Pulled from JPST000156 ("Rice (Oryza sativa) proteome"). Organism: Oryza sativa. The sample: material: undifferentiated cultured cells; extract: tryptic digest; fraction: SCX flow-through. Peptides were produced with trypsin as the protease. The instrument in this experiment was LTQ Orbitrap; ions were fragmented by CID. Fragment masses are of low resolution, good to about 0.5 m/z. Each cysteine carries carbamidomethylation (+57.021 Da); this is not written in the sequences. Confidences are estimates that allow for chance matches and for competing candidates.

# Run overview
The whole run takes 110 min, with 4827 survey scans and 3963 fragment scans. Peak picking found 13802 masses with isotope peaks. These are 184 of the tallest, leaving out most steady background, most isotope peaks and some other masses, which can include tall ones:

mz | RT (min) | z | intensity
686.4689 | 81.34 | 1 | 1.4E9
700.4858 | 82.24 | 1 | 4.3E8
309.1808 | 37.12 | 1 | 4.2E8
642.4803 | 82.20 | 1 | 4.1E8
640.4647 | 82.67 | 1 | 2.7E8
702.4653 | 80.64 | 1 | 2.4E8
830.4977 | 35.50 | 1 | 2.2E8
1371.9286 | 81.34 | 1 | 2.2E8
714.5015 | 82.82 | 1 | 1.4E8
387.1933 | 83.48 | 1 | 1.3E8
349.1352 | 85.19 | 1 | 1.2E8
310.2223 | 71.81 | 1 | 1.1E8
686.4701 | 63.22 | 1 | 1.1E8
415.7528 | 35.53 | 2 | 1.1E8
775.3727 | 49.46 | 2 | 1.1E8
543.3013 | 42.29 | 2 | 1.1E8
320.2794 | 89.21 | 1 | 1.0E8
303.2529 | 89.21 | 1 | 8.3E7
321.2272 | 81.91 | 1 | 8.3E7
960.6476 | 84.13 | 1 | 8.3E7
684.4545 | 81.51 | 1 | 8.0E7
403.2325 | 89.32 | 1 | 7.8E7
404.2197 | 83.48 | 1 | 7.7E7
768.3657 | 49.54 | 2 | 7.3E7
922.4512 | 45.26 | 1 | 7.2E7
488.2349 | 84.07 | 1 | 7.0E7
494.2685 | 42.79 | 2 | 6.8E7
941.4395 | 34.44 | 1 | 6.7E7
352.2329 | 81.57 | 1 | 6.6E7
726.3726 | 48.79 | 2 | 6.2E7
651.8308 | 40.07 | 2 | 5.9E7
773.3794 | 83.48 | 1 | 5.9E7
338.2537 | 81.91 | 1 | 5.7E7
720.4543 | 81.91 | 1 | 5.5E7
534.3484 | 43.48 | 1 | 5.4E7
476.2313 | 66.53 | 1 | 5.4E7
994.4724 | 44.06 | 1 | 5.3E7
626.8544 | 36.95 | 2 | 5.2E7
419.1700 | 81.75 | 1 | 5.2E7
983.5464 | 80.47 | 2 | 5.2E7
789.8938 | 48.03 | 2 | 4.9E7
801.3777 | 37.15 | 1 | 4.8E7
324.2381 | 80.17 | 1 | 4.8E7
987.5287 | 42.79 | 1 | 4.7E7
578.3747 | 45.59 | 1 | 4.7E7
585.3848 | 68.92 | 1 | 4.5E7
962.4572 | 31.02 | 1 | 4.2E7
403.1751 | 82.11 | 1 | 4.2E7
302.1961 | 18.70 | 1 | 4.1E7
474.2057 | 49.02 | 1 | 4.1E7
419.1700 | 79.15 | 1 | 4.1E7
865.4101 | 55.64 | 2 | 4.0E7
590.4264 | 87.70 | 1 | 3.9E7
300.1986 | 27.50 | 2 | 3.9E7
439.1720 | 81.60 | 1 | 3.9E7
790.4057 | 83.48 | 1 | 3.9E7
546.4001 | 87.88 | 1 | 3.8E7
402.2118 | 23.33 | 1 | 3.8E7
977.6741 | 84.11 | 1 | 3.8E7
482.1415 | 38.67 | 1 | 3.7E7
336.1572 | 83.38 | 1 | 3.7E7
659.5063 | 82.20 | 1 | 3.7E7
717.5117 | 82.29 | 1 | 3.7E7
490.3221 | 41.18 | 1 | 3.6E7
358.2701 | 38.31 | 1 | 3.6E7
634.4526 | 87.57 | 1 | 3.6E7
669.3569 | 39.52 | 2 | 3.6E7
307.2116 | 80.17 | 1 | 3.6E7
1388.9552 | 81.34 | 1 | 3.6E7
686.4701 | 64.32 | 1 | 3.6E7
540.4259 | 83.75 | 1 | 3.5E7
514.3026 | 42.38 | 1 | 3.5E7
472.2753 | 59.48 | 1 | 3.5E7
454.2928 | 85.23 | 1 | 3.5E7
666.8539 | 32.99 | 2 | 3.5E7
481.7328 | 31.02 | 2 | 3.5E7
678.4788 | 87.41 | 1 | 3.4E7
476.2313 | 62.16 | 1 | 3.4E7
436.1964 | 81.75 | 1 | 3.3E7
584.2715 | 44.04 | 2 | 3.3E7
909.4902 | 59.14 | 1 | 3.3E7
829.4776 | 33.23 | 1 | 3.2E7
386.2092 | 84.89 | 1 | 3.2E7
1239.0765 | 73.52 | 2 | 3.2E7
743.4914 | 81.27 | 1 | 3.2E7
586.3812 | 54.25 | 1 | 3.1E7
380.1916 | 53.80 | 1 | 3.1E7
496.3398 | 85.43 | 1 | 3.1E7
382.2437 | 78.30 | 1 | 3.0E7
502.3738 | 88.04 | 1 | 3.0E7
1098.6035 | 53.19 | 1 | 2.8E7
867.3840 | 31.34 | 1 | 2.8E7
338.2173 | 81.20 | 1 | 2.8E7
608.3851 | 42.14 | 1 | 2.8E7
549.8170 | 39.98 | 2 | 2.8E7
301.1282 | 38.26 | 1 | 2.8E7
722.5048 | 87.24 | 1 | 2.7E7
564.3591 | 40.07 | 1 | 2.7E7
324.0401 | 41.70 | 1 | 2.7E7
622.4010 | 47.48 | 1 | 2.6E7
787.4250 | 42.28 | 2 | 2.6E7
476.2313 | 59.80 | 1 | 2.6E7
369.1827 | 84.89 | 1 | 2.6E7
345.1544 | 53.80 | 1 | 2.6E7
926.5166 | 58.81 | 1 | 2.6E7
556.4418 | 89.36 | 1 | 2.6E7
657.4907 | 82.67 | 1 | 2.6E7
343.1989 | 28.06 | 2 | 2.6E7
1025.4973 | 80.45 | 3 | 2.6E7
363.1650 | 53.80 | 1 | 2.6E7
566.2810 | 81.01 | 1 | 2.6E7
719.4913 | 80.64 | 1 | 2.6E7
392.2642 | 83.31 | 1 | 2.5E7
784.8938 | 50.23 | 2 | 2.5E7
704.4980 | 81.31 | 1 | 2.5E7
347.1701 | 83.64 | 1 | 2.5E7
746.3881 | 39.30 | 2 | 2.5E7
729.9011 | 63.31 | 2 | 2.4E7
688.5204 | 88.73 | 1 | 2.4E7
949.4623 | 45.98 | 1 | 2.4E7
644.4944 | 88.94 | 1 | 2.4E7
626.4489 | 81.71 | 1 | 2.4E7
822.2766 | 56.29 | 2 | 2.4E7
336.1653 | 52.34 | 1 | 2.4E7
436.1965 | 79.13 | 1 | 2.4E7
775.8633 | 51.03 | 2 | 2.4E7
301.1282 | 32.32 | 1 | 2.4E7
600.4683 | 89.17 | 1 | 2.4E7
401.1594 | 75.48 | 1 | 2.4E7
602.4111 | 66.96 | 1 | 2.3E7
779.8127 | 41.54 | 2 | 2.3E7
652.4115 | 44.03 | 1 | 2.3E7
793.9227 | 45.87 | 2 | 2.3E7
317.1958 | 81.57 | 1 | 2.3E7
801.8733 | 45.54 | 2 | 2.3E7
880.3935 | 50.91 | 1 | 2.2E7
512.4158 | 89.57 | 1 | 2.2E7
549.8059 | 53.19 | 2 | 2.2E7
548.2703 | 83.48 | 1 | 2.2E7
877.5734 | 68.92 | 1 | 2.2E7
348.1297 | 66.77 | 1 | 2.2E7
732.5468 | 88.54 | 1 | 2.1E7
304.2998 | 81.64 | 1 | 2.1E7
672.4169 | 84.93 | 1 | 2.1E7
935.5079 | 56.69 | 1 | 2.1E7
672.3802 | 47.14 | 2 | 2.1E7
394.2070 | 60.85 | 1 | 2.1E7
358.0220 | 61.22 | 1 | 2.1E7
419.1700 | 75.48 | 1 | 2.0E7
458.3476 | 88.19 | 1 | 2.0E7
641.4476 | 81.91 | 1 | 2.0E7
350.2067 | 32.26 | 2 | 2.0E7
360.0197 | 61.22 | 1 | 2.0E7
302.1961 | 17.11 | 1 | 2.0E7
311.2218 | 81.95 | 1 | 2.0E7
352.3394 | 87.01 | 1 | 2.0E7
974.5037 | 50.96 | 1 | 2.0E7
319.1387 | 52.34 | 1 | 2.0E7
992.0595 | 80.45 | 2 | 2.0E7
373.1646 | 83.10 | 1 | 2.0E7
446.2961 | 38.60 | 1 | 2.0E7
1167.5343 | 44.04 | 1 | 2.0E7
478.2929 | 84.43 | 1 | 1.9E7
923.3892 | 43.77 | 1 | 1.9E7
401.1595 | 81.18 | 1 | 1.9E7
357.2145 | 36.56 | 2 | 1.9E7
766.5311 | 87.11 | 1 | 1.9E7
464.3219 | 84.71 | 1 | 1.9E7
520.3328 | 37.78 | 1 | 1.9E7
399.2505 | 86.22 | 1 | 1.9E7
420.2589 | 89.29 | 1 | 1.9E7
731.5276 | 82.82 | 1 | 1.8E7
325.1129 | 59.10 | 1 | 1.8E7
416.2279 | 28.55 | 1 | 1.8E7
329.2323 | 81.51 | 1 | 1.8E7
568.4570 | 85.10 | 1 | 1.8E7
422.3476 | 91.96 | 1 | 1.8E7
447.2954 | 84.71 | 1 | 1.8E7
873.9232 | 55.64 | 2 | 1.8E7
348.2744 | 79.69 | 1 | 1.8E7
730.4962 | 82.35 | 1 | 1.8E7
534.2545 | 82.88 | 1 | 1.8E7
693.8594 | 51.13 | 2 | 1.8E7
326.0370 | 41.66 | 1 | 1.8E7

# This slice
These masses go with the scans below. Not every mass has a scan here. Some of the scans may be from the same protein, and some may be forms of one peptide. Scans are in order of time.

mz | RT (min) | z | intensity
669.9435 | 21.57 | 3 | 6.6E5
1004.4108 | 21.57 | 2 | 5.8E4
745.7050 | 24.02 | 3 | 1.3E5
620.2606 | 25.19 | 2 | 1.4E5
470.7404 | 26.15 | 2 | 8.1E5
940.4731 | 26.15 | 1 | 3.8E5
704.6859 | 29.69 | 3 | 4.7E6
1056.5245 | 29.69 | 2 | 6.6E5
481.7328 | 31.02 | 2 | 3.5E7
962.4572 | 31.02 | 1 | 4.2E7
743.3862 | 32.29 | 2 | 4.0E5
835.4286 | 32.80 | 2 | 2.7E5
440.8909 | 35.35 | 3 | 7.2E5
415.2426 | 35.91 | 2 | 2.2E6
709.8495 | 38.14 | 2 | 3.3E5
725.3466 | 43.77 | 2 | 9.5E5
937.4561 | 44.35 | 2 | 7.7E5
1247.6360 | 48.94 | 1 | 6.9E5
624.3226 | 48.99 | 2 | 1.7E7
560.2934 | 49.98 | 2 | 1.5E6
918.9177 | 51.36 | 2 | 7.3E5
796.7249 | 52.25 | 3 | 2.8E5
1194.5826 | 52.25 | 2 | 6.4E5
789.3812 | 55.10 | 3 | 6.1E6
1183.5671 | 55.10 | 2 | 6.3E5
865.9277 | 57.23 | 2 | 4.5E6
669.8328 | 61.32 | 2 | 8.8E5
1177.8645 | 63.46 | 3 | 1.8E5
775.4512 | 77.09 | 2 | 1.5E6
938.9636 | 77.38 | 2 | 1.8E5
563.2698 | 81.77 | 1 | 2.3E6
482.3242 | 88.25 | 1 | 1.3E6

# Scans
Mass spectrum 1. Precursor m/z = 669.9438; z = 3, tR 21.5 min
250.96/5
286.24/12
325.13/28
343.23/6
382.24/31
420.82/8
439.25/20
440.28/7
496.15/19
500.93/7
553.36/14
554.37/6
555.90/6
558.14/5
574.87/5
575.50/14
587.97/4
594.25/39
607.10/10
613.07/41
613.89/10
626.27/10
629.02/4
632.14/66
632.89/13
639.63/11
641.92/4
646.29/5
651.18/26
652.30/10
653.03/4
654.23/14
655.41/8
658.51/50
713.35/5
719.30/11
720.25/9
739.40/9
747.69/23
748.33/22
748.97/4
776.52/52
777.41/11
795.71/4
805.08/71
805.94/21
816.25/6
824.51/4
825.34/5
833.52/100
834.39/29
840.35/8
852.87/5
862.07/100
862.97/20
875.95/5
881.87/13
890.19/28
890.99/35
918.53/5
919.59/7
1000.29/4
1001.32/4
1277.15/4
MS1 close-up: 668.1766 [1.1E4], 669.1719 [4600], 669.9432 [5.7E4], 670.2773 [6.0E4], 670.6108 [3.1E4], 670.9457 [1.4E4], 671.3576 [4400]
Fragment annotation: 496.15 (y4), 553.36 (y5), 654.23 (y6), 840.35 (y8), 1000.29 (y9), 639.63 (y11++), 776.52 (y14++), 805.08 (y15++), 833.52 (y16++), 555.90 (y16+++), 862.07 (y17++), 890.19 (y18++), 594.25 (y18+++), 632.14 (y20+++), 651.18 (y21+++), 343.23 (b6), 825.34 (b19++), 881.87 (b20++), 795.71 (y15-H2O++), 852.87 (y17-H2O++), 325.13 (b6-H2O), 816.25 (b19-H2O++), 286.24 (b10++ or b5), 613.07 (b15++ or y19+++), 719.30 (y12++ or b17-H2O++), 747.69 (y13++ or b18-H2O++), 554.37 (y5 isotope), 655.41 (y6 isotope)
Peptide candidates:
#1 GGGGGGGGGGCYNCGETGHIAR | secure
From: Cold shock protein-1 (P0582D05.112, A0A0P0XBD5)

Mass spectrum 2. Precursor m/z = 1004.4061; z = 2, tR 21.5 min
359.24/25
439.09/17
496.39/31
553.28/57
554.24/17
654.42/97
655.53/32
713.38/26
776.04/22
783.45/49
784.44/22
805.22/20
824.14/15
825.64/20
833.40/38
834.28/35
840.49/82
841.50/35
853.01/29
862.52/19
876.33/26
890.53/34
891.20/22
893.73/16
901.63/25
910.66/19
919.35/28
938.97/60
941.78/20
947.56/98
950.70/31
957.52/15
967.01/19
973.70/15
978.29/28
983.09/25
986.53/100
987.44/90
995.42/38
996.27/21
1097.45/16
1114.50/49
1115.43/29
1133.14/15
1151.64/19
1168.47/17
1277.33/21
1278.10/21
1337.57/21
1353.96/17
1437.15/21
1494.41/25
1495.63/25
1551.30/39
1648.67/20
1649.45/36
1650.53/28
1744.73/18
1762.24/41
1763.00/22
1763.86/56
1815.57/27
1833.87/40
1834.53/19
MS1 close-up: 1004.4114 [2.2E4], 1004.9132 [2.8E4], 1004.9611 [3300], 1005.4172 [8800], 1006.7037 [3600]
The same neutral mass as scan 1, in a different charge state and at about the same time. The peaks in common include that scan's y4, y5, y6, y8, y15++, y16++ and y18++.
Fragment annotation: 359.24 (y3), 496.39 (y4), 553.28 (y5), 654.42 (y6), 783.45 (y7), 840.49 (y8), 1114.50 (y10), 805.22 (y15++), 833.40 (y16++), 890.53 (y18++), 919.35 (y19++), 947.56 (y20++), 1168.47 (b14), 1649.45 (b19), 1833.87 (b21), 1097.45 (y10-NH3), 1648.67 (y16-NH3), 853.01 (y17-H2O++), 967.01 (y21-H2O++), 439.09 (b8-H2O), 713.38 (b11-H2O), 876.33 (b12-H2O), 1337.57 (b16-NH3), 1744.73 (b20-H2O), 1815.57 (b21-H2O), 1494.41 (b18-H2O or y13), 995.42 (p-H2O++), 554.24 (y5 isotope), 655.53 (y6 isotope), 784.44 (y7 isotope), 841.50 (y8 isotope), 1115.43 (y10 isotope), 1650.53 (b19 isotope)
Peptide candidates:
#1 GGGGGGGGGGCYNCGETGHIAR | secure
From: Cold shock protein-1 (P0582D05.112, A0A0P0XBD5)

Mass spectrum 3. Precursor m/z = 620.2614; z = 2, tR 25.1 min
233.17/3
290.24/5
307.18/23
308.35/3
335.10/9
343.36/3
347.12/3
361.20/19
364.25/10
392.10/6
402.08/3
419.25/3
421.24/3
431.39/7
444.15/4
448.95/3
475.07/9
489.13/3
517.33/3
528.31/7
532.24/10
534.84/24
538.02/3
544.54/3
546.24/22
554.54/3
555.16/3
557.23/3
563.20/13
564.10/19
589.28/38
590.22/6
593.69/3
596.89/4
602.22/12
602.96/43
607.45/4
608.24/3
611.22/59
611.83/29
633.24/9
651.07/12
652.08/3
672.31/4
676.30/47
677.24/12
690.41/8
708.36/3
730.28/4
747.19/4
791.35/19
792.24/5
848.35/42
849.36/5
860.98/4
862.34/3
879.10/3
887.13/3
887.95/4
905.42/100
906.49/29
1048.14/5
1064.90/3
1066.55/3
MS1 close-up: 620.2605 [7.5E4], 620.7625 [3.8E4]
Fragment annotation: 361.20 (y2), 532.24 (y4), 589.28 (y5), 676.30 (y6), 791.35 (y7), 848.35 (y8), 905.42 (y9), 534.84 (y10++), 563.20 (y11++), 335.10 (b4), 392.10 (b5), 564.10 (b7), 708.36 (b9), 546.24 (b7-H2O), 633.24 (b8-H2O), 747.19 (b10-H2O), 862.34 (b11-NH3), 307.18 (a4), 364.25 (a5), 611.22 (p-H2O++), 590.22 (y5 isotope), 677.24 (y6 isotope), 792.24 (y7 isotope), 849.36 (y8 isotope), 906.49 (y9 isotope)
Peptide candidates:
#1 GGGYGGDSGGNWR | secure
From: Glycine-rich RNA-binding protein, putative (B1130H05.5, A0A0P0W1Z0)

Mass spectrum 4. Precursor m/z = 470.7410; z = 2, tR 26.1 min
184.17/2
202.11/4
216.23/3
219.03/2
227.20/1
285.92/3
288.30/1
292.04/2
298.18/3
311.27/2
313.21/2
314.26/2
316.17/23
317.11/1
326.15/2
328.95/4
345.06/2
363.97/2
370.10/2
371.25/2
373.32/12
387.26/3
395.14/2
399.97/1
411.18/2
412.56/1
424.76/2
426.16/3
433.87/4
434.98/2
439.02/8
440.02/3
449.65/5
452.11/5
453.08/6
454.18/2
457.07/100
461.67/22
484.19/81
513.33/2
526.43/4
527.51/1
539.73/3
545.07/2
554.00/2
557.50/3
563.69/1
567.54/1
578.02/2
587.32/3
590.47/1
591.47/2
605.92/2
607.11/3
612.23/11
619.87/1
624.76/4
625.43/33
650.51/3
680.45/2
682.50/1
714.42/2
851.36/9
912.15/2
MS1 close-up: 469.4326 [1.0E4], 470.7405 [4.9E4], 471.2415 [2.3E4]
Fragment annotation: 316.17 (y3), 387.26 (y4), 484.19 (y5), 612.23 (y6), 457.07 (b5), 625.43 (b7), 851.36 (b9), 298.18 (y3-H2O), 461.67 (p-H2O++)
Peptide candidates:
#1 AGLSQPAPEA | secure
From: Proteasome subunit alpha type-4-1 (PAC1A, P0DKK3) (or a close relative)

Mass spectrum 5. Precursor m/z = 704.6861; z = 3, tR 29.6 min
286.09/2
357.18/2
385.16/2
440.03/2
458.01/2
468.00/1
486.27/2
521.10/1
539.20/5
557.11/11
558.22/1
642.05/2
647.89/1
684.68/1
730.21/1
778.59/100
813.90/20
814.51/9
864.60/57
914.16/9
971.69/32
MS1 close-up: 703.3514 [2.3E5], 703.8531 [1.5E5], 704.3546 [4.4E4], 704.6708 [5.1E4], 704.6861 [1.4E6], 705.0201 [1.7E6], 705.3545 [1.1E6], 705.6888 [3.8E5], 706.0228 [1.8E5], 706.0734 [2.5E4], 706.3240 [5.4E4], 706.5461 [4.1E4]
Fragment annotation: 778.59 (y18++), 813.90 (y19++), 864.60 (y20++), 914.16 (y21++), 971.69 (y22++), 385.16 (b4), 486.27 (b5), 557.11 (b6), 539.20 (b6-H2O), 558.22 (b6 isotope)
Peptide candidates:
#1 AVDVTAPGGGALTGGSRPSGGGDR | probable
From: Cold shock protein-1 (P0582D05.112, A0A0P0XBD5)

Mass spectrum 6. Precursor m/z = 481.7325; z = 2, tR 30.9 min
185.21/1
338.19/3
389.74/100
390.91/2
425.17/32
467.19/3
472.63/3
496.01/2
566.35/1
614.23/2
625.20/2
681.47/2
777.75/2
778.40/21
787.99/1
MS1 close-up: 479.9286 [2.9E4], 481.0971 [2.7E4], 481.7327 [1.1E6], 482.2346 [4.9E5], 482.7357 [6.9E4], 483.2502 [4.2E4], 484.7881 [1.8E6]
Fragment annotation: 338.19 (y2), 467.19 (y3), 778.40 (y6), 389.74 (y6++), 425.17 (y7++), 625.20 (b6), 472.63 (p-H2O++)
Peptide candidates:
#1 [Acetyl]-AAPDVEYR | secure
From: Glycine-rich RNA-binding protein, putative (B1130H05.5, A0A0P0W1Z0)

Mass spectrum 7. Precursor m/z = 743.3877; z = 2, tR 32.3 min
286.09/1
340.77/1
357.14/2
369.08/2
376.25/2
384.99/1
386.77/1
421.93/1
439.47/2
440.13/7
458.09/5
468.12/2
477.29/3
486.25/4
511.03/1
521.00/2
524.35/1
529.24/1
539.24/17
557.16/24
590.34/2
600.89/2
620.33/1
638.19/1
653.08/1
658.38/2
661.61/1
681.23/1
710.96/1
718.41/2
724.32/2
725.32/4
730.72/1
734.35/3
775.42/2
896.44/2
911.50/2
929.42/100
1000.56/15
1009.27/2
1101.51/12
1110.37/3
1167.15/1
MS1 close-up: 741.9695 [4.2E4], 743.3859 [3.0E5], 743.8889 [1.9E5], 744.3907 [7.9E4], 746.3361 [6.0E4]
Fragment annotation: 376.25 (y4), 477.29 (y5), 590.34 (y6), 718.41 (y8), 929.42 (y11), 1000.56 (y12), 1101.51 (y13), 486.25 (b5), 557.16 (b6), 896.44 (b11), 539.24 (b6-H2O), 734.35 (p-H2O++)
Peptide candidates:
#1 AVDVTAPGGGALTGGSR | secure
From: Cold shock protein-1 (P0582D05.112, A0A0P0XBD5)

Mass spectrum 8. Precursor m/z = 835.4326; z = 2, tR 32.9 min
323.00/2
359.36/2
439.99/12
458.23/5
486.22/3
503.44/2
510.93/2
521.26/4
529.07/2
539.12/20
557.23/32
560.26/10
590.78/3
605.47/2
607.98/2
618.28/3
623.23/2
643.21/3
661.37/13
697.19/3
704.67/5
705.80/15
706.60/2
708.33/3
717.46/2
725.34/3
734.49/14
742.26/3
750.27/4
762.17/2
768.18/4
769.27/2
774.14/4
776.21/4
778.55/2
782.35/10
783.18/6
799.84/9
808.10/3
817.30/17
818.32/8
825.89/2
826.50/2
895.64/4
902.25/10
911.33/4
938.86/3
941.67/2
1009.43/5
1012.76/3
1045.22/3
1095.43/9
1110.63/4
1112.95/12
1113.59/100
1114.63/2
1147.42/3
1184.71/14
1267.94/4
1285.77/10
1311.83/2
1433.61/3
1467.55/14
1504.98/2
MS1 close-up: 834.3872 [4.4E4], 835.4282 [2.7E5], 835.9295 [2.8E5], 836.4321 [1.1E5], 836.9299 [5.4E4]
Relative to scan 7, this peptide measures about 184.09 Da heavier. Recurring here: scan 7's b6. Shifted by that mass: that scan's y4 to 560.26 (y6 here), y5 to 661.37 (y7 here), y8 to 902.25 (y10 here), y11 to 1113.59 (y13 here), y12 to 1184.71 (y14 here).
Fragment annotation: 359.36 (y3), 560.26 (y6), 661.37 (y7), 902.25 (y10), 1113.59 (y13), 1184.71 (y14), 1285.77 (y15), 799.84 (y18++), 557.23 (b6), 768.18 (b9), 1009.43 (b12), 1110.63 (b13), 1467.55 (b17), 734.49 (b17++), 1095.43 (y13-H2O), 539.12 (b6-H2O), 458.23 (a5), 826.50 (p-H2O++), 769.27 (b9 isotope), 1114.63 (y13 isotope)
Peptide candidates:
#1 AVDVTAPGGGALTGGSRPS | secure
From: Cold shock protein-1 (P0582D05.112, A0A0P0XBD5)

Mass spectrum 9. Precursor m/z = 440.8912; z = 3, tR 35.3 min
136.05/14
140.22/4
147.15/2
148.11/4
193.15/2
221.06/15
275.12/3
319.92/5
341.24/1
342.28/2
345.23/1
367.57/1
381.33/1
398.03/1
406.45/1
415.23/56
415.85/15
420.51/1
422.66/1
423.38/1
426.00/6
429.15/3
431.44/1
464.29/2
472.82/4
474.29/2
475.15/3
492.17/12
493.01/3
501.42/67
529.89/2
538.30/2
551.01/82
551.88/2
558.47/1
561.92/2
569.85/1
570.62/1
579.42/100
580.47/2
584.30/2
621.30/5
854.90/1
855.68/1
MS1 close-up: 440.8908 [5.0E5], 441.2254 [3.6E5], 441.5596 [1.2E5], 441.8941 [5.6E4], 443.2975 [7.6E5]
Fragment annotation: 474.29 (y4), 621.30 (y5), 415.23 (y7++), 472.82 (y8++), 501.42 (y9++), 551.01 (y10++), 579.42 (y11++), 221.06 (b2), 492.17 (b5), 136.05 (imm. Y), 493.01 (b5 isotope)
Peptide candidates:
#1 YGVGDAHFEVVK | secure
From: Anaerobic nitrite reductase NSHB1 (NSHB1, O04986)

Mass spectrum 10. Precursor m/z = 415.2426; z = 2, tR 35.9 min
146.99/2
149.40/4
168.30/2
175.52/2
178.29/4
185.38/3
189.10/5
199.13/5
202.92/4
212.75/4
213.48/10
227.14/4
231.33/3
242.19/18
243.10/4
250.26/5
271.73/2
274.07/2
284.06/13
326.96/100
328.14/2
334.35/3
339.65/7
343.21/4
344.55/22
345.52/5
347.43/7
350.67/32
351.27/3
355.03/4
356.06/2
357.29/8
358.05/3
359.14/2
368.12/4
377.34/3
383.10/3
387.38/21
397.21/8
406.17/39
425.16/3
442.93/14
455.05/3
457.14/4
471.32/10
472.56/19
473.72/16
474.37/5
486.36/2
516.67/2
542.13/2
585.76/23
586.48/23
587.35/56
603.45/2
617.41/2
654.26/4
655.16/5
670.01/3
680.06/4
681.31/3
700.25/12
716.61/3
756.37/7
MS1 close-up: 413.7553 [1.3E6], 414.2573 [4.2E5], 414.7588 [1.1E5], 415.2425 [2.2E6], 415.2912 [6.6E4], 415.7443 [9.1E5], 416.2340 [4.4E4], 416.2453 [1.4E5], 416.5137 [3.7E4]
Fragment annotation: 387.38 (y3), 587.35 (y5), 542.13 (b5), 425.16 (b4-H2O), 406.17 (p-H2O++)
Peptide candidates:
#1 [Acetyl]-AETVVLR | favoured
From: Copper chaperone (Os08g0205400, A3BQM1), if the peptide is right

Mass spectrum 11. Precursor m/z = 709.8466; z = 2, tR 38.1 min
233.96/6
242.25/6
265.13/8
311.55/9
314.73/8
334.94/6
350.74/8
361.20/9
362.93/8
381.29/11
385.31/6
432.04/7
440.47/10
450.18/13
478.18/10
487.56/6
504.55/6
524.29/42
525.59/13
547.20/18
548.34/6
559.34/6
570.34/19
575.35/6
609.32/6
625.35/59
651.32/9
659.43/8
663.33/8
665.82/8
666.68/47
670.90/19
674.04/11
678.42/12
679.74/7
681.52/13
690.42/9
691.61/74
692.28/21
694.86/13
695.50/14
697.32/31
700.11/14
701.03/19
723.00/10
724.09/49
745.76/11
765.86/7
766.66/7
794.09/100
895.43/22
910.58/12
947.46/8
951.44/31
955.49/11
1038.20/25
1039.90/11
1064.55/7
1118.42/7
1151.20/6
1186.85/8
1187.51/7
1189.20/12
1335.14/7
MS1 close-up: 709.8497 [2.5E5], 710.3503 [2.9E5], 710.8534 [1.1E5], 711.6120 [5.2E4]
Fragment annotation: 361.20 (y3), 524.29 (y4), 625.35 (y5), 724.09 (y6), 951.44 (y9), 570.34 (y11++), 381.29 (b4), 695.50 (b8), 794.09 (b9), 895.43 (b10), 1187.51 (b12), 450.18 (b5-H2O), 678.42 (b8-NH3), 701.03 (p-H2O++)
Peptide candidates:
#1 [Gln->pyro-Glu]-QPATSGGLVTYEGR | secure
From: AT-hook motif nuclear-localized protein (LOC_Os10g42230, Q9AYM0)

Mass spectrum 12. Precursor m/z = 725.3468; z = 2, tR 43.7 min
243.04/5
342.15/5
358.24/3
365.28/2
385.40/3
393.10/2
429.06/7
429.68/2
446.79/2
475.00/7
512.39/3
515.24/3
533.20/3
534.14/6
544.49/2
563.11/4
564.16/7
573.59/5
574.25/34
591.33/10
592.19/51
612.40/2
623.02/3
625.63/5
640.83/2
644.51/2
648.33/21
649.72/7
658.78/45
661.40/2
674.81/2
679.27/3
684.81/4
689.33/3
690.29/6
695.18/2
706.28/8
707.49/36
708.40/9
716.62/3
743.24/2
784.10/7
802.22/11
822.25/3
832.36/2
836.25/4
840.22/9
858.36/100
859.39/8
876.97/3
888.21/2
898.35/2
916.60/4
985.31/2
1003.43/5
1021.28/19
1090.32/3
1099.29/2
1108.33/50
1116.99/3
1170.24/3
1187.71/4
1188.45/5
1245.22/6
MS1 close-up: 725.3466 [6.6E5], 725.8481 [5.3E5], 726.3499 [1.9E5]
Fragment annotation: 534.14 (y7), 591.33 (y8), 648.33 (y9), 858.36 (y11), 1021.28 (y12), 1108.33 (y13), 243.04 (b2), 342.15 (b3), 592.19 (b5), 689.33 (b6), 802.22 (b7), 1188.45 (b13), 743.24 (y10-H2O), 840.22 (y11-H2O), 1090.32 (y13-H2O), 574.25 (b5-H2O), 898.35 (b9-H2O), 985.31 (b10-H2O), 1099.29 (b12-H2O), 564.16 (a5)
Peptide candidates:
#1 ELVSYPLGGSGGAGAD | secure
From: Uncharacterized protein (OsJ_29153, B9G3A3)

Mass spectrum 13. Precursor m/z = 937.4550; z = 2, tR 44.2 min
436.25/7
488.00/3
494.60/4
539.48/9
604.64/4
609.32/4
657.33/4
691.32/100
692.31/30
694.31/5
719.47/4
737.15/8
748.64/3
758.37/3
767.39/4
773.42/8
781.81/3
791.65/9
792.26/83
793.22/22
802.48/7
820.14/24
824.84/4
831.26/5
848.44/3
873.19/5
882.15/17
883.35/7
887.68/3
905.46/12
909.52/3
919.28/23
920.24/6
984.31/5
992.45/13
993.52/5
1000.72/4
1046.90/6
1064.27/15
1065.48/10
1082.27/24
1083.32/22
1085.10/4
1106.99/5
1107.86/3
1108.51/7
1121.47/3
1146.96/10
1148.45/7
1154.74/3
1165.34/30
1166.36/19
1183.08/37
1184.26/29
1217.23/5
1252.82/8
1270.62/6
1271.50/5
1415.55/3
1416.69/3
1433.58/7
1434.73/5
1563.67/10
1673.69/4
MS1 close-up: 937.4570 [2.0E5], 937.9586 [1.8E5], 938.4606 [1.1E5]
Fragment annotation: 436.25 (y4), 691.32 (y7), 792.26 (y8), 905.46 (y9), 992.45 (y10), 1270.62 (y12), 1433.58 (y13), 781.81 (y14++), 767.39 (b6), 882.15 (b7), 1082.27 (b9), 1415.55 (y13-H2O), 1064.27 (b9-H2O), 1165.34 (b10-H2O), 692.31 (y7 isotope), 793.22 (y8 isotope), 883.35 (b7 isotope), 993.52 (y10 isotope), 1166.36 (b10-H2O isotope), 1271.50 (y12 isotope), 1434.73 (y13 isotope)
Peptide candidates:
#1 VLVEYYDSLTPSADSSK | secure
From: sulfate adenylyltransferase (LOC_Os03g53230, Q84MN8)

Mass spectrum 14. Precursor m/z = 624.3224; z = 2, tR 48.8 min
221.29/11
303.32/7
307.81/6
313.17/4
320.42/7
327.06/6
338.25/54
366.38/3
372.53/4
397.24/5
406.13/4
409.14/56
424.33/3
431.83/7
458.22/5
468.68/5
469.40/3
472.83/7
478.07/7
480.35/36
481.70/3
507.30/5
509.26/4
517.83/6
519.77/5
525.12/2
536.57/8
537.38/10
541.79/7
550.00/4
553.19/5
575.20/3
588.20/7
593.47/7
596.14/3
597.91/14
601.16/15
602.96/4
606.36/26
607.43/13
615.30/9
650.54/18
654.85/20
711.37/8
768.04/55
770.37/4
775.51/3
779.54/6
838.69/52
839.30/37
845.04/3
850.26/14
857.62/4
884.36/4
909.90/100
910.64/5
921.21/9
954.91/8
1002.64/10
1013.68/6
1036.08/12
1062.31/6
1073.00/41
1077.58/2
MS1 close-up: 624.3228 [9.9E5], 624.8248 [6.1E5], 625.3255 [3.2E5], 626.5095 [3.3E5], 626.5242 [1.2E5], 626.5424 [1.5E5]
Fragment annotation: 338.25 (y2), 409.14 (y3), 480.35 (y4), 850.26 (y8), 921.21 (y9), 327.06 (b4), 597.91 (b7), 768.04 (b9), 839.30 (b10), 575.20 (y5-H2O), 615.30 (p-H2O++)
Peptide candidates:
#1 [Acetyl]-AAAAAAEGLAAYR | secure
From: Complex 1 LYR protein domain-containing protein (OsJ_18248, B9FHG8)

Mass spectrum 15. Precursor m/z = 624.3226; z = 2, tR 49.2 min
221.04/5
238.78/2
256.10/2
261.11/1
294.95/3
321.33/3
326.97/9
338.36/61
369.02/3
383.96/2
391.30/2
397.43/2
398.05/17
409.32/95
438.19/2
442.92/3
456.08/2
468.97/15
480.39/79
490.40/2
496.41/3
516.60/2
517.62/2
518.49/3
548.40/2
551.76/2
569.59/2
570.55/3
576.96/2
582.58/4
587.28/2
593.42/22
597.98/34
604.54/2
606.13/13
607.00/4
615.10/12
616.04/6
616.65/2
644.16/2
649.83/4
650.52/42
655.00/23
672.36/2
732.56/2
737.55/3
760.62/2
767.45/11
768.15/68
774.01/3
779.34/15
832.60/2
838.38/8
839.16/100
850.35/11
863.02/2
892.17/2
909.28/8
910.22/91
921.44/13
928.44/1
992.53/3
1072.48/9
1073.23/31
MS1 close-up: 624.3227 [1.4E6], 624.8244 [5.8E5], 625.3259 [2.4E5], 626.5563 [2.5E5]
The same precursor as scan 14 and at about the same time. The peaks in common include that scan's b7, b9, b10, y2, y3, y4, y8 and y9.
Fragment annotation: 338.36 (y2), 409.32 (y3), 480.39 (y4), 593.42 (y5), 650.52 (y6), 779.34 (y7), 850.35 (y8), 921.44 (y9), 992.53 (y10), 256.10 (b3), 326.97 (b4), 398.05 (b5), 468.97 (b6), 597.98 (b7), 655.00 (b8), 768.15 (b9), 839.16 (b10), 910.22 (b11), 1073.23 (b12), 615.10 (p-H2O++)
Peptide candidates:
#1 [Acetyl]-AAAAAAEGLAAYR | secure
From: Complex 1 LYR protein domain-containing protein (OsJ_18248, B9FHG8)

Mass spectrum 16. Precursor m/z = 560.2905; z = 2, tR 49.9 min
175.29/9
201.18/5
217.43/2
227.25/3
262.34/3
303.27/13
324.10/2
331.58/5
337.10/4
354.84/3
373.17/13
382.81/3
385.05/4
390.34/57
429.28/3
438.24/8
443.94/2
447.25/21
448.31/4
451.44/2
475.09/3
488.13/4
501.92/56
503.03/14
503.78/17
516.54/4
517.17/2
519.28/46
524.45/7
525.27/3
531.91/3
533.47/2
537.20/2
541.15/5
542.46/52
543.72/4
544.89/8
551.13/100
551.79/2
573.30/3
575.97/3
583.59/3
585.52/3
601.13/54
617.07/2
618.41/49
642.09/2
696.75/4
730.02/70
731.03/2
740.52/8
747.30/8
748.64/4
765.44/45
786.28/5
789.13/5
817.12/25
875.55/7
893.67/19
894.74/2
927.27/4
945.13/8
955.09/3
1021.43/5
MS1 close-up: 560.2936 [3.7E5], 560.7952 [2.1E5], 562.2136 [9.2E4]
Fragment annotation: 175.29 (y1), 303.27 (y2), 390.34 (y3), 519.28 (y4), 618.41 (y5), 765.44 (y6), 893.67 (y7), 447.25 (y7++), 503.78 (y8++), 227.25 (b2), 601.13 (b5), 373.17 (y3-NH3), 875.55 (y7-H2O), 337.10 (b3-H2O), 551.13 (p-H2O++), 894.74 (y7 isotope)
Peptide candidates:
#1 [Acetyl]-ALQFVESQR | probable
From: Os03g0214600 protein (Os03g0214600, A0A8J8XKV7)

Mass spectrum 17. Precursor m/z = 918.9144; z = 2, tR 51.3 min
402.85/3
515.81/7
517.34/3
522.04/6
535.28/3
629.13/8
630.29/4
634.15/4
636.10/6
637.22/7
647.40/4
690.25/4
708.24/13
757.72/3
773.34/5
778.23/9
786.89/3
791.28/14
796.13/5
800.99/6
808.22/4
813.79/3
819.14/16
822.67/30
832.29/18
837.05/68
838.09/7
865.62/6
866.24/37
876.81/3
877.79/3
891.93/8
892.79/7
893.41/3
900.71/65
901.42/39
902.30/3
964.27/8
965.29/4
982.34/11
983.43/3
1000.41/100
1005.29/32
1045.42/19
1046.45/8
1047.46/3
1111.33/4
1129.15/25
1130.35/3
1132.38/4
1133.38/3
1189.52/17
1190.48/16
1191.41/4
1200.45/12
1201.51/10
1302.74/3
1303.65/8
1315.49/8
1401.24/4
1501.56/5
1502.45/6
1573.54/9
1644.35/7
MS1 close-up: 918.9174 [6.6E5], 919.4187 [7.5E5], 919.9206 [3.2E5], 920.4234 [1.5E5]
Fragment annotation: 636.10 (y7), 832.29 (y9), 1000.41 (y11), 1200.45 (y13), 1315.49 (y14), 1501.56 (y15), 522.04 (b4), 637.22 (b5), 708.24 (b6), 837.05 (b7), 1005.29 (b9), 1502.45 (b14), 1573.54 (b15), 982.34 (y11-H2O), 1111.33 (y12-H2O), 690.25 (b6-H2O), 819.14 (b7-H2O), 838.09 (b7 isotope), 983.43 (y11-H2O isotope)
Peptide candidates:
#1 TSFWDAEPAPVEATAASS | secure
From: Copper chaperone (Os08g0205400, A3BQM1)

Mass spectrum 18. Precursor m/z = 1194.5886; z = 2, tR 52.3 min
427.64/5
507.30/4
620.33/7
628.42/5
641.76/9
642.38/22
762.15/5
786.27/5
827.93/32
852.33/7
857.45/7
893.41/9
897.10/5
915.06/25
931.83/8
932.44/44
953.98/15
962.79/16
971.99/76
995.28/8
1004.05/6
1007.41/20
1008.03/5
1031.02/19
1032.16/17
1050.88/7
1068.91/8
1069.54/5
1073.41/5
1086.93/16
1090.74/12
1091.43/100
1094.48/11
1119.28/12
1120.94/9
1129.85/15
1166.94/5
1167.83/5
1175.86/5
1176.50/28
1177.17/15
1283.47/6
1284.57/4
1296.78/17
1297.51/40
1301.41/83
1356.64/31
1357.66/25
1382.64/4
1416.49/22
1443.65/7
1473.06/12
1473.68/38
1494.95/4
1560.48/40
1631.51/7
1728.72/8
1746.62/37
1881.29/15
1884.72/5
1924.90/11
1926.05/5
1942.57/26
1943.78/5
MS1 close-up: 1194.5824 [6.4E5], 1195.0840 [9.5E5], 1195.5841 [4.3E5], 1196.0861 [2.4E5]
Fragment annotation: 620.33 (y6), 893.41 (y9), 1091.43 (y11), 1301.41 (y13), 1416.49 (y14), 1473.68 (y15), 1560.48 (y16), 1631.51 (y17), 1746.62 (y18), 1942.57 (y20), 1007.41 (y21++), 1050.88 (y22++), 1094.48 (y23++), 1129.85 (y24++), 827.93 (b9), 915.06 (b10), 1297.51 (b14), 1073.41 (y11-H2O), 1283.47 (y13-H2O), 1728.72 (y18-H2O), 962.79 (y20-H2O++), 1120.94 (y24-H2O++), 897.10 (b10-H2O), 953.98 (b11-H2O), 642.38 (y13-H2O++ or b7), 971.99 (b11 or y20++)
Peptide candidates:
#1 [Acetyl]-SASSAPVDASGDPIPTSSVLMAASK | secure
From: Os03g0295500 protein (Os03g0295500, A0A8J8XUQ9)

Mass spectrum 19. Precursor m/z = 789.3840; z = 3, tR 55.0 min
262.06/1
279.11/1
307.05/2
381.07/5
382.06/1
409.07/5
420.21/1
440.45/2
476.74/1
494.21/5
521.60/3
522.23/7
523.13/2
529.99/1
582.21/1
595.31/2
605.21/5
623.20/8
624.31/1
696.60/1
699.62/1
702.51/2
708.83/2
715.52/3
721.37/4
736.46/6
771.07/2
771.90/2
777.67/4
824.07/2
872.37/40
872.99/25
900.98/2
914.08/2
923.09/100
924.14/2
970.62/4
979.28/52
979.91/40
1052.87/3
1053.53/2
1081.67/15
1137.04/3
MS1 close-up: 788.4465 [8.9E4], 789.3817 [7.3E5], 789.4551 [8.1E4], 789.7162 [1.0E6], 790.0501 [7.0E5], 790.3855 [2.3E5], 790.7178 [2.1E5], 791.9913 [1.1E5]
Fragment annotation: 824.07 (y15++), 872.37 (y16++), 923.09 (y17++), 979.28 (y18++), 1052.87 (y19++), 1081.67 (y20++), 721.37 (y20+++), 409.07 (b4), 522.23 (b5), 623.20 (b6), 914.08 (y17-H2O++), 970.62 (y18-H2O++), 605.21 (b6-H2O), 381.07 (a4), 494.21 (a5), 523.13 (b5 isotope), 624.31 (b6 isotope)
Peptide candidates:
#1 GFGFITPDDGGEDLFVHQSSLK | probable
From: Cold shock protein-1 (P0582D05.112, A0A0P0XBD5)

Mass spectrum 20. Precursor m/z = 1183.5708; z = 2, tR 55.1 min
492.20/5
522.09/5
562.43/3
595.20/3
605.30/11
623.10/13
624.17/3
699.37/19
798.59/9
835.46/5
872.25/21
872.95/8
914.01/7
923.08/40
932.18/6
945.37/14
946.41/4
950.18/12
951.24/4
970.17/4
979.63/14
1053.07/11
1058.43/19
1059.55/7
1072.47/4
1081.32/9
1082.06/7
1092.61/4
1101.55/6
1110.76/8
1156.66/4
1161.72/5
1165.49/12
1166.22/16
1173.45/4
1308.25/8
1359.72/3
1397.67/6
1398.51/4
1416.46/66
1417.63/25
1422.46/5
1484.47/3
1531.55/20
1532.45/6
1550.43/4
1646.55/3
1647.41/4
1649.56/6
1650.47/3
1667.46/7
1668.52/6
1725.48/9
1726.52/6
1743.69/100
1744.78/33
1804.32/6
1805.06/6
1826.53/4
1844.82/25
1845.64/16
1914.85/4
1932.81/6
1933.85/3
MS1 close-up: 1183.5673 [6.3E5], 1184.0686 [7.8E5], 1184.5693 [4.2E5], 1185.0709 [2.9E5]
The same neutral mass as scan 19, at another charge and at about the same time. Shared peaks include scan 19's b5, b6, y16++, y17++, y18++, y19++ and y20++.
Fragment annotation: 699.37 (y6), 798.59 (y7), 945.37 (y8), 1058.43 (y9), 1173.45 (y10), 1359.72 (y12), 1416.46 (y13), 1531.55 (y14), 1646.55 (y15), 1743.69 (y16), 872.25 (y16++), 1844.82 (y17), 923.08 (y17++), 979.63 (y18++), 1053.07 (y19++), 1081.32 (y20++), 522.09 (b5), 623.10 (b6), 835.46 (b8), 950.18 (b9), 1308.25 (b13), 1667.46 (b16), 1932.81 (b18), 605.30 (b6-H2O), 932.18 (b9-H2O), 1550.43 (b15-H2O), 1649.56 (b16-H2O), 1914.85 (b18-H2O), 595.20 (a6), 624.17 (b6 isotope), 946.41 (y8 isotope), 951.24 (b9 isotope), 1059.55 (y9 isotope), 1417.63 (y13 isotope), 1532.45 (y14 isotope), 1647.41 (y15 isotope), 1650.47 (b16-H2O isotope), 1668.52 (b16 isotope), 1744.78 (y16 isotope), 1845.64 (y17 isotope), 1933.85 (b18 isotope)
Peptide candidates:
#1 GFGFITPDDGGEDLFVHQSSLK | secure
From: Cold shock protein-1 (P0582D05.112, A0A0P0XBD5)

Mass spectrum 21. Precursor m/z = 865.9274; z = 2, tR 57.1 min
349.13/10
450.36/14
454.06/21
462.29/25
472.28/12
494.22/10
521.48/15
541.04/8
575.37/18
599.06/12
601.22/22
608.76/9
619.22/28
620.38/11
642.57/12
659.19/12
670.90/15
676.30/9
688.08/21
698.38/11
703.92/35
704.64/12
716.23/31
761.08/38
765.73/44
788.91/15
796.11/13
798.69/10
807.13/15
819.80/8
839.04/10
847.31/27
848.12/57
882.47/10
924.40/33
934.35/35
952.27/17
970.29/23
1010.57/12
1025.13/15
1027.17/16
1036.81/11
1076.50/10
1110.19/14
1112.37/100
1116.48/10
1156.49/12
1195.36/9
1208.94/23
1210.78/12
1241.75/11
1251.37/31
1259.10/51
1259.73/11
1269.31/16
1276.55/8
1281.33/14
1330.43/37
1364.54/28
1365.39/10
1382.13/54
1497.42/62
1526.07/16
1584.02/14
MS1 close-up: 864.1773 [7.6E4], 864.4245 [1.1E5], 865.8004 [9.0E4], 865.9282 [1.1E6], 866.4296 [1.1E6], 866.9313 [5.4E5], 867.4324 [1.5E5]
Fragment annotation: 349.13 (y3), 575.37 (y5), 703.92 (y6), 761.08 (y7), 924.40 (y8), 1025.13 (y9), 1112.37 (y10), 1330.43 (y12), 765.73 (y14++), 472.28 (b5), 619.22 (b6), 807.13 (b8), 970.29 (b9), 1027.17 (b10), 1156.49 (b11), 1269.31 (b12), 1497.42 (b14), 454.06 (b5-H2O), 601.22 (b6-H2O), 688.08 (b7-H2O), 952.27 (b9-H2O), 1251.37 (b12-H2O), 1364.54 (b13-H2O), 620.38 (b6 isotope), 1365.39 (b13-H2O isotope)
Peptide candidates:
#1 SLEAAFSTYGEILDSK | secure
From: Glycine-rich RNA-binding protein, putative (B1130H05.5, A0A0P0W1Z0)

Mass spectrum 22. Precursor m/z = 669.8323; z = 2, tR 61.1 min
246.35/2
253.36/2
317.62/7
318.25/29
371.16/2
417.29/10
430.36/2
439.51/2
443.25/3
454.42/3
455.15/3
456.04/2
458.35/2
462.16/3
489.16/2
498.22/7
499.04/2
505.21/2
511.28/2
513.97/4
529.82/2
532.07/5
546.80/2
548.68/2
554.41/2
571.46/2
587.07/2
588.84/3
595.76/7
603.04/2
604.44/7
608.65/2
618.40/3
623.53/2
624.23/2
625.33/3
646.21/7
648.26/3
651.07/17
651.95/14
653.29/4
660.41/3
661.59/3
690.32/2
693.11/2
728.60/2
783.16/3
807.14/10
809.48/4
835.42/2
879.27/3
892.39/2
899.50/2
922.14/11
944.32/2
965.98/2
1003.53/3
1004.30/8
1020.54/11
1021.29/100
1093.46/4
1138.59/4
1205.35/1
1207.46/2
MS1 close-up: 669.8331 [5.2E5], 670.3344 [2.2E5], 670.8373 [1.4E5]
Fragment annotation: 318.25 (y3), 417.29 (y4), 693.11 (y6), 807.14 (y7), 1138.59 (y10), 532.07 (b5), 646.21 (b6), 809.48 (b7), 922.14 (b8), 1021.29 (b9), 1003.53 (b9-H2O), 1004.30 (b9-NH3)
Peptide candidates:
#1 AEAFINYLVPSD | secure
From: Os06g0198500 protein (Os06g0198500, A3B9A8)

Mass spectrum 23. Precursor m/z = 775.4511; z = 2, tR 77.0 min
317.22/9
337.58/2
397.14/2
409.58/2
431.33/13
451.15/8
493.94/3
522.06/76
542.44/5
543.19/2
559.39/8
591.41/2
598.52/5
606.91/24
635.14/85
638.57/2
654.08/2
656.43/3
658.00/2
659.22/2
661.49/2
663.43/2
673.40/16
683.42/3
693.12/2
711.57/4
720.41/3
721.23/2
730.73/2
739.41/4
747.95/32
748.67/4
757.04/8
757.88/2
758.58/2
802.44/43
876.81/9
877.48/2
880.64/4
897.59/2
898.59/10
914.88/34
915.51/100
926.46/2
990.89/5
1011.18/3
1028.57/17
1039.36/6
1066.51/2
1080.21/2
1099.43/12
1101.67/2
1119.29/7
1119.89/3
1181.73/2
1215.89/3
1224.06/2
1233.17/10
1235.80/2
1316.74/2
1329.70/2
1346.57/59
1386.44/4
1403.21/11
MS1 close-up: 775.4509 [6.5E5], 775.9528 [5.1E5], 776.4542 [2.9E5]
Fragment annotation: 317.22 (y3), 431.33 (y4), 559.39 (y5), 673.40 (y6), 802.44 (y7), 915.51 (y8), 1028.57 (y9), 1099.43 (y10), 606.91 (y11++), 663.43 (y12++), 451.15 (b4), 522.06 (b5), 635.14 (b6), 748.67 (b7), 877.48 (b8), 1346.57 (b12), 656.43 (y6-NH3), 898.59 (y8-NH3), 1101.67 (b10-H2O), 1329.70 (b12-NH3)
Peptide candidates:
#1 [Gln->pyro-Glu]-QLILAILENQNLGK | secure
From: Os11g0615200 protein (Os11g0615200, A0A8J8XM54)

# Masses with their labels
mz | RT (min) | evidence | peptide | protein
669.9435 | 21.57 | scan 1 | GGGGGGGGGGCYNCGETGHIAR | Cold shock protein-1 (A0A0P0XBD5)
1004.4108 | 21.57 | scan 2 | GGGGGGGGGGCYNCGETGHIAR | Cold shock protein-1 (A0A0P0XBD5)
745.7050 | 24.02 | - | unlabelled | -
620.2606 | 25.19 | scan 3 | GGGYGGDSGGNWR | Glycine-rich RNA-binding protein, putative (A0A0P0W1Z0)
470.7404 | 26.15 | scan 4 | AGLSQPAPEA | PAC1A (or a close relative)
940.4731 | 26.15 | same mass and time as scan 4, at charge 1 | AGLSQPAPEA | PAC1A (or a close relative)
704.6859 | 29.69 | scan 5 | AVDVTAPGGGALTGGSRPSGGGDR | Cold shock protein-1 (A0A0P0XBD5)
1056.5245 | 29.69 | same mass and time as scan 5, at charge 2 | AVDVTAPGGGALTGGSRPSGGGDR | Cold shock protein-1 (A0A0P0XBD5)
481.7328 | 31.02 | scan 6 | [Acetyl]-AAPDVEYR | Glycine-rich RNA-binding protein, putative (A0A0P0W1Z0)
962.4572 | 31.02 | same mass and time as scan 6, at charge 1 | [Acetyl]-AAPDVEYR | Glycine-rich RNA-binding protein, putative (A0A0P0W1Z0)
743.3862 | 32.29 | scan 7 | AVDVTAPGGGALTGGSR | Cold shock protein-1 (A0A0P0XBD5)
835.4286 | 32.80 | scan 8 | AVDVTAPGGGALTGGSRPS | Cold shock protein-1 (A0A0P0XBD5)
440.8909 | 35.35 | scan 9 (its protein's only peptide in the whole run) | YGVGDAHFEVVK | NSHB1 (rests on one peptide)
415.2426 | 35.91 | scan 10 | [Acetyl]-AETVVLR (uncertain) | Copper chaperone (A3BQM1), if the peptide is right
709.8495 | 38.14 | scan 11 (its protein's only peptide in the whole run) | [Gln->pyro-Glu]-QPATSGGLVTYEGR | AT-hook motif nuclear-localized protein (Q9AYM0) (rests on one peptide)
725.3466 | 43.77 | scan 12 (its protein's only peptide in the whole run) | ELVSYPLGGSGGAGAD | Uncharacterized protein (B9G3A3) (rests on one peptide)
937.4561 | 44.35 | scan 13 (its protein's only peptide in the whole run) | VLVEYYDSLTPSADSSK | sulfate adenylyltransferase (Q84MN8) (rests on one peptide)
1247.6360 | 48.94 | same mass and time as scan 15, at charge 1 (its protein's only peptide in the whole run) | [Acetyl]-AAAAAAEGLAAYR | Complex 1 LYR protein domain-containing protein (B9FHG8) (rests on one peptide)
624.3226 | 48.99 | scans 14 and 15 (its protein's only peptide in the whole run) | [Acetyl]-AAAAAAEGLAAYR | Complex 1 LYR protein domain-containing protein (B9FHG8) (rests on one peptide)
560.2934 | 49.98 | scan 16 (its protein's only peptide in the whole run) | [Acetyl]-ALQFVESQR | Os03g0214600 protein (A0A8J8XKV7) (rests on one peptide)
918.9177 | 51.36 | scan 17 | TSFWDAEPAPVEATAASS | Copper chaperone (A3BQM1)
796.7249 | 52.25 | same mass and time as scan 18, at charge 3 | [Acetyl]-SASSAPVDASGDPIPTSSVLMAASK | Os03g0295500 protein (A0A8J8XUQ9)
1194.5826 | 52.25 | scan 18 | [Acetyl]-SASSAPVDASGDPIPTSSVLMAASK | Os03g0295500 protein (A0A8J8XUQ9)
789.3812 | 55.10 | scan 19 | GFGFITPDDGGEDLFVHQSSLK | Cold shock protein-1 (A0A0P0XBD5)
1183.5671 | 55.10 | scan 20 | GFGFITPDDGGEDLFVHQSSLK | Cold shock protein-1 (A0A0P0XBD5)
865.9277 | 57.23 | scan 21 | SLEAAFSTYGEILDSK | Glycine-rich RNA-binding protein, putative (A0A0P0W1Z0)
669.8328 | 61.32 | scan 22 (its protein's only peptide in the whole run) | AEAFINYLVPSD | Os06g0198500 protein (A3B9A8) (rests on one peptide)
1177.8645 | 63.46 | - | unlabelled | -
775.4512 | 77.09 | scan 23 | [Gln->pyro-Glu]-QLILAILENQNLGK | Os11g0615200 protein (A0A8J8XM54)
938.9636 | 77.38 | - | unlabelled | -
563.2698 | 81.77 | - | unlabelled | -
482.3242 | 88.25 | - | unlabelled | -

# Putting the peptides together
- Scans 1, 2, 5, 7, 8, 19 and 20: 5 peptides of Cold shock protein-1 (P0582D05.112, A0A0P0XBD5). These scans cover residues 18-39, 66-89 and 169-190 of its 197 residues.
- Scans 3, 6 and 21: 3 peptides of Glycine-rich RNA-binding protein, putative (B1130H05.5, A0A0P0W1Z0). These scans cover residues 2-9, 23-38 and 149-161 of its 162 residues.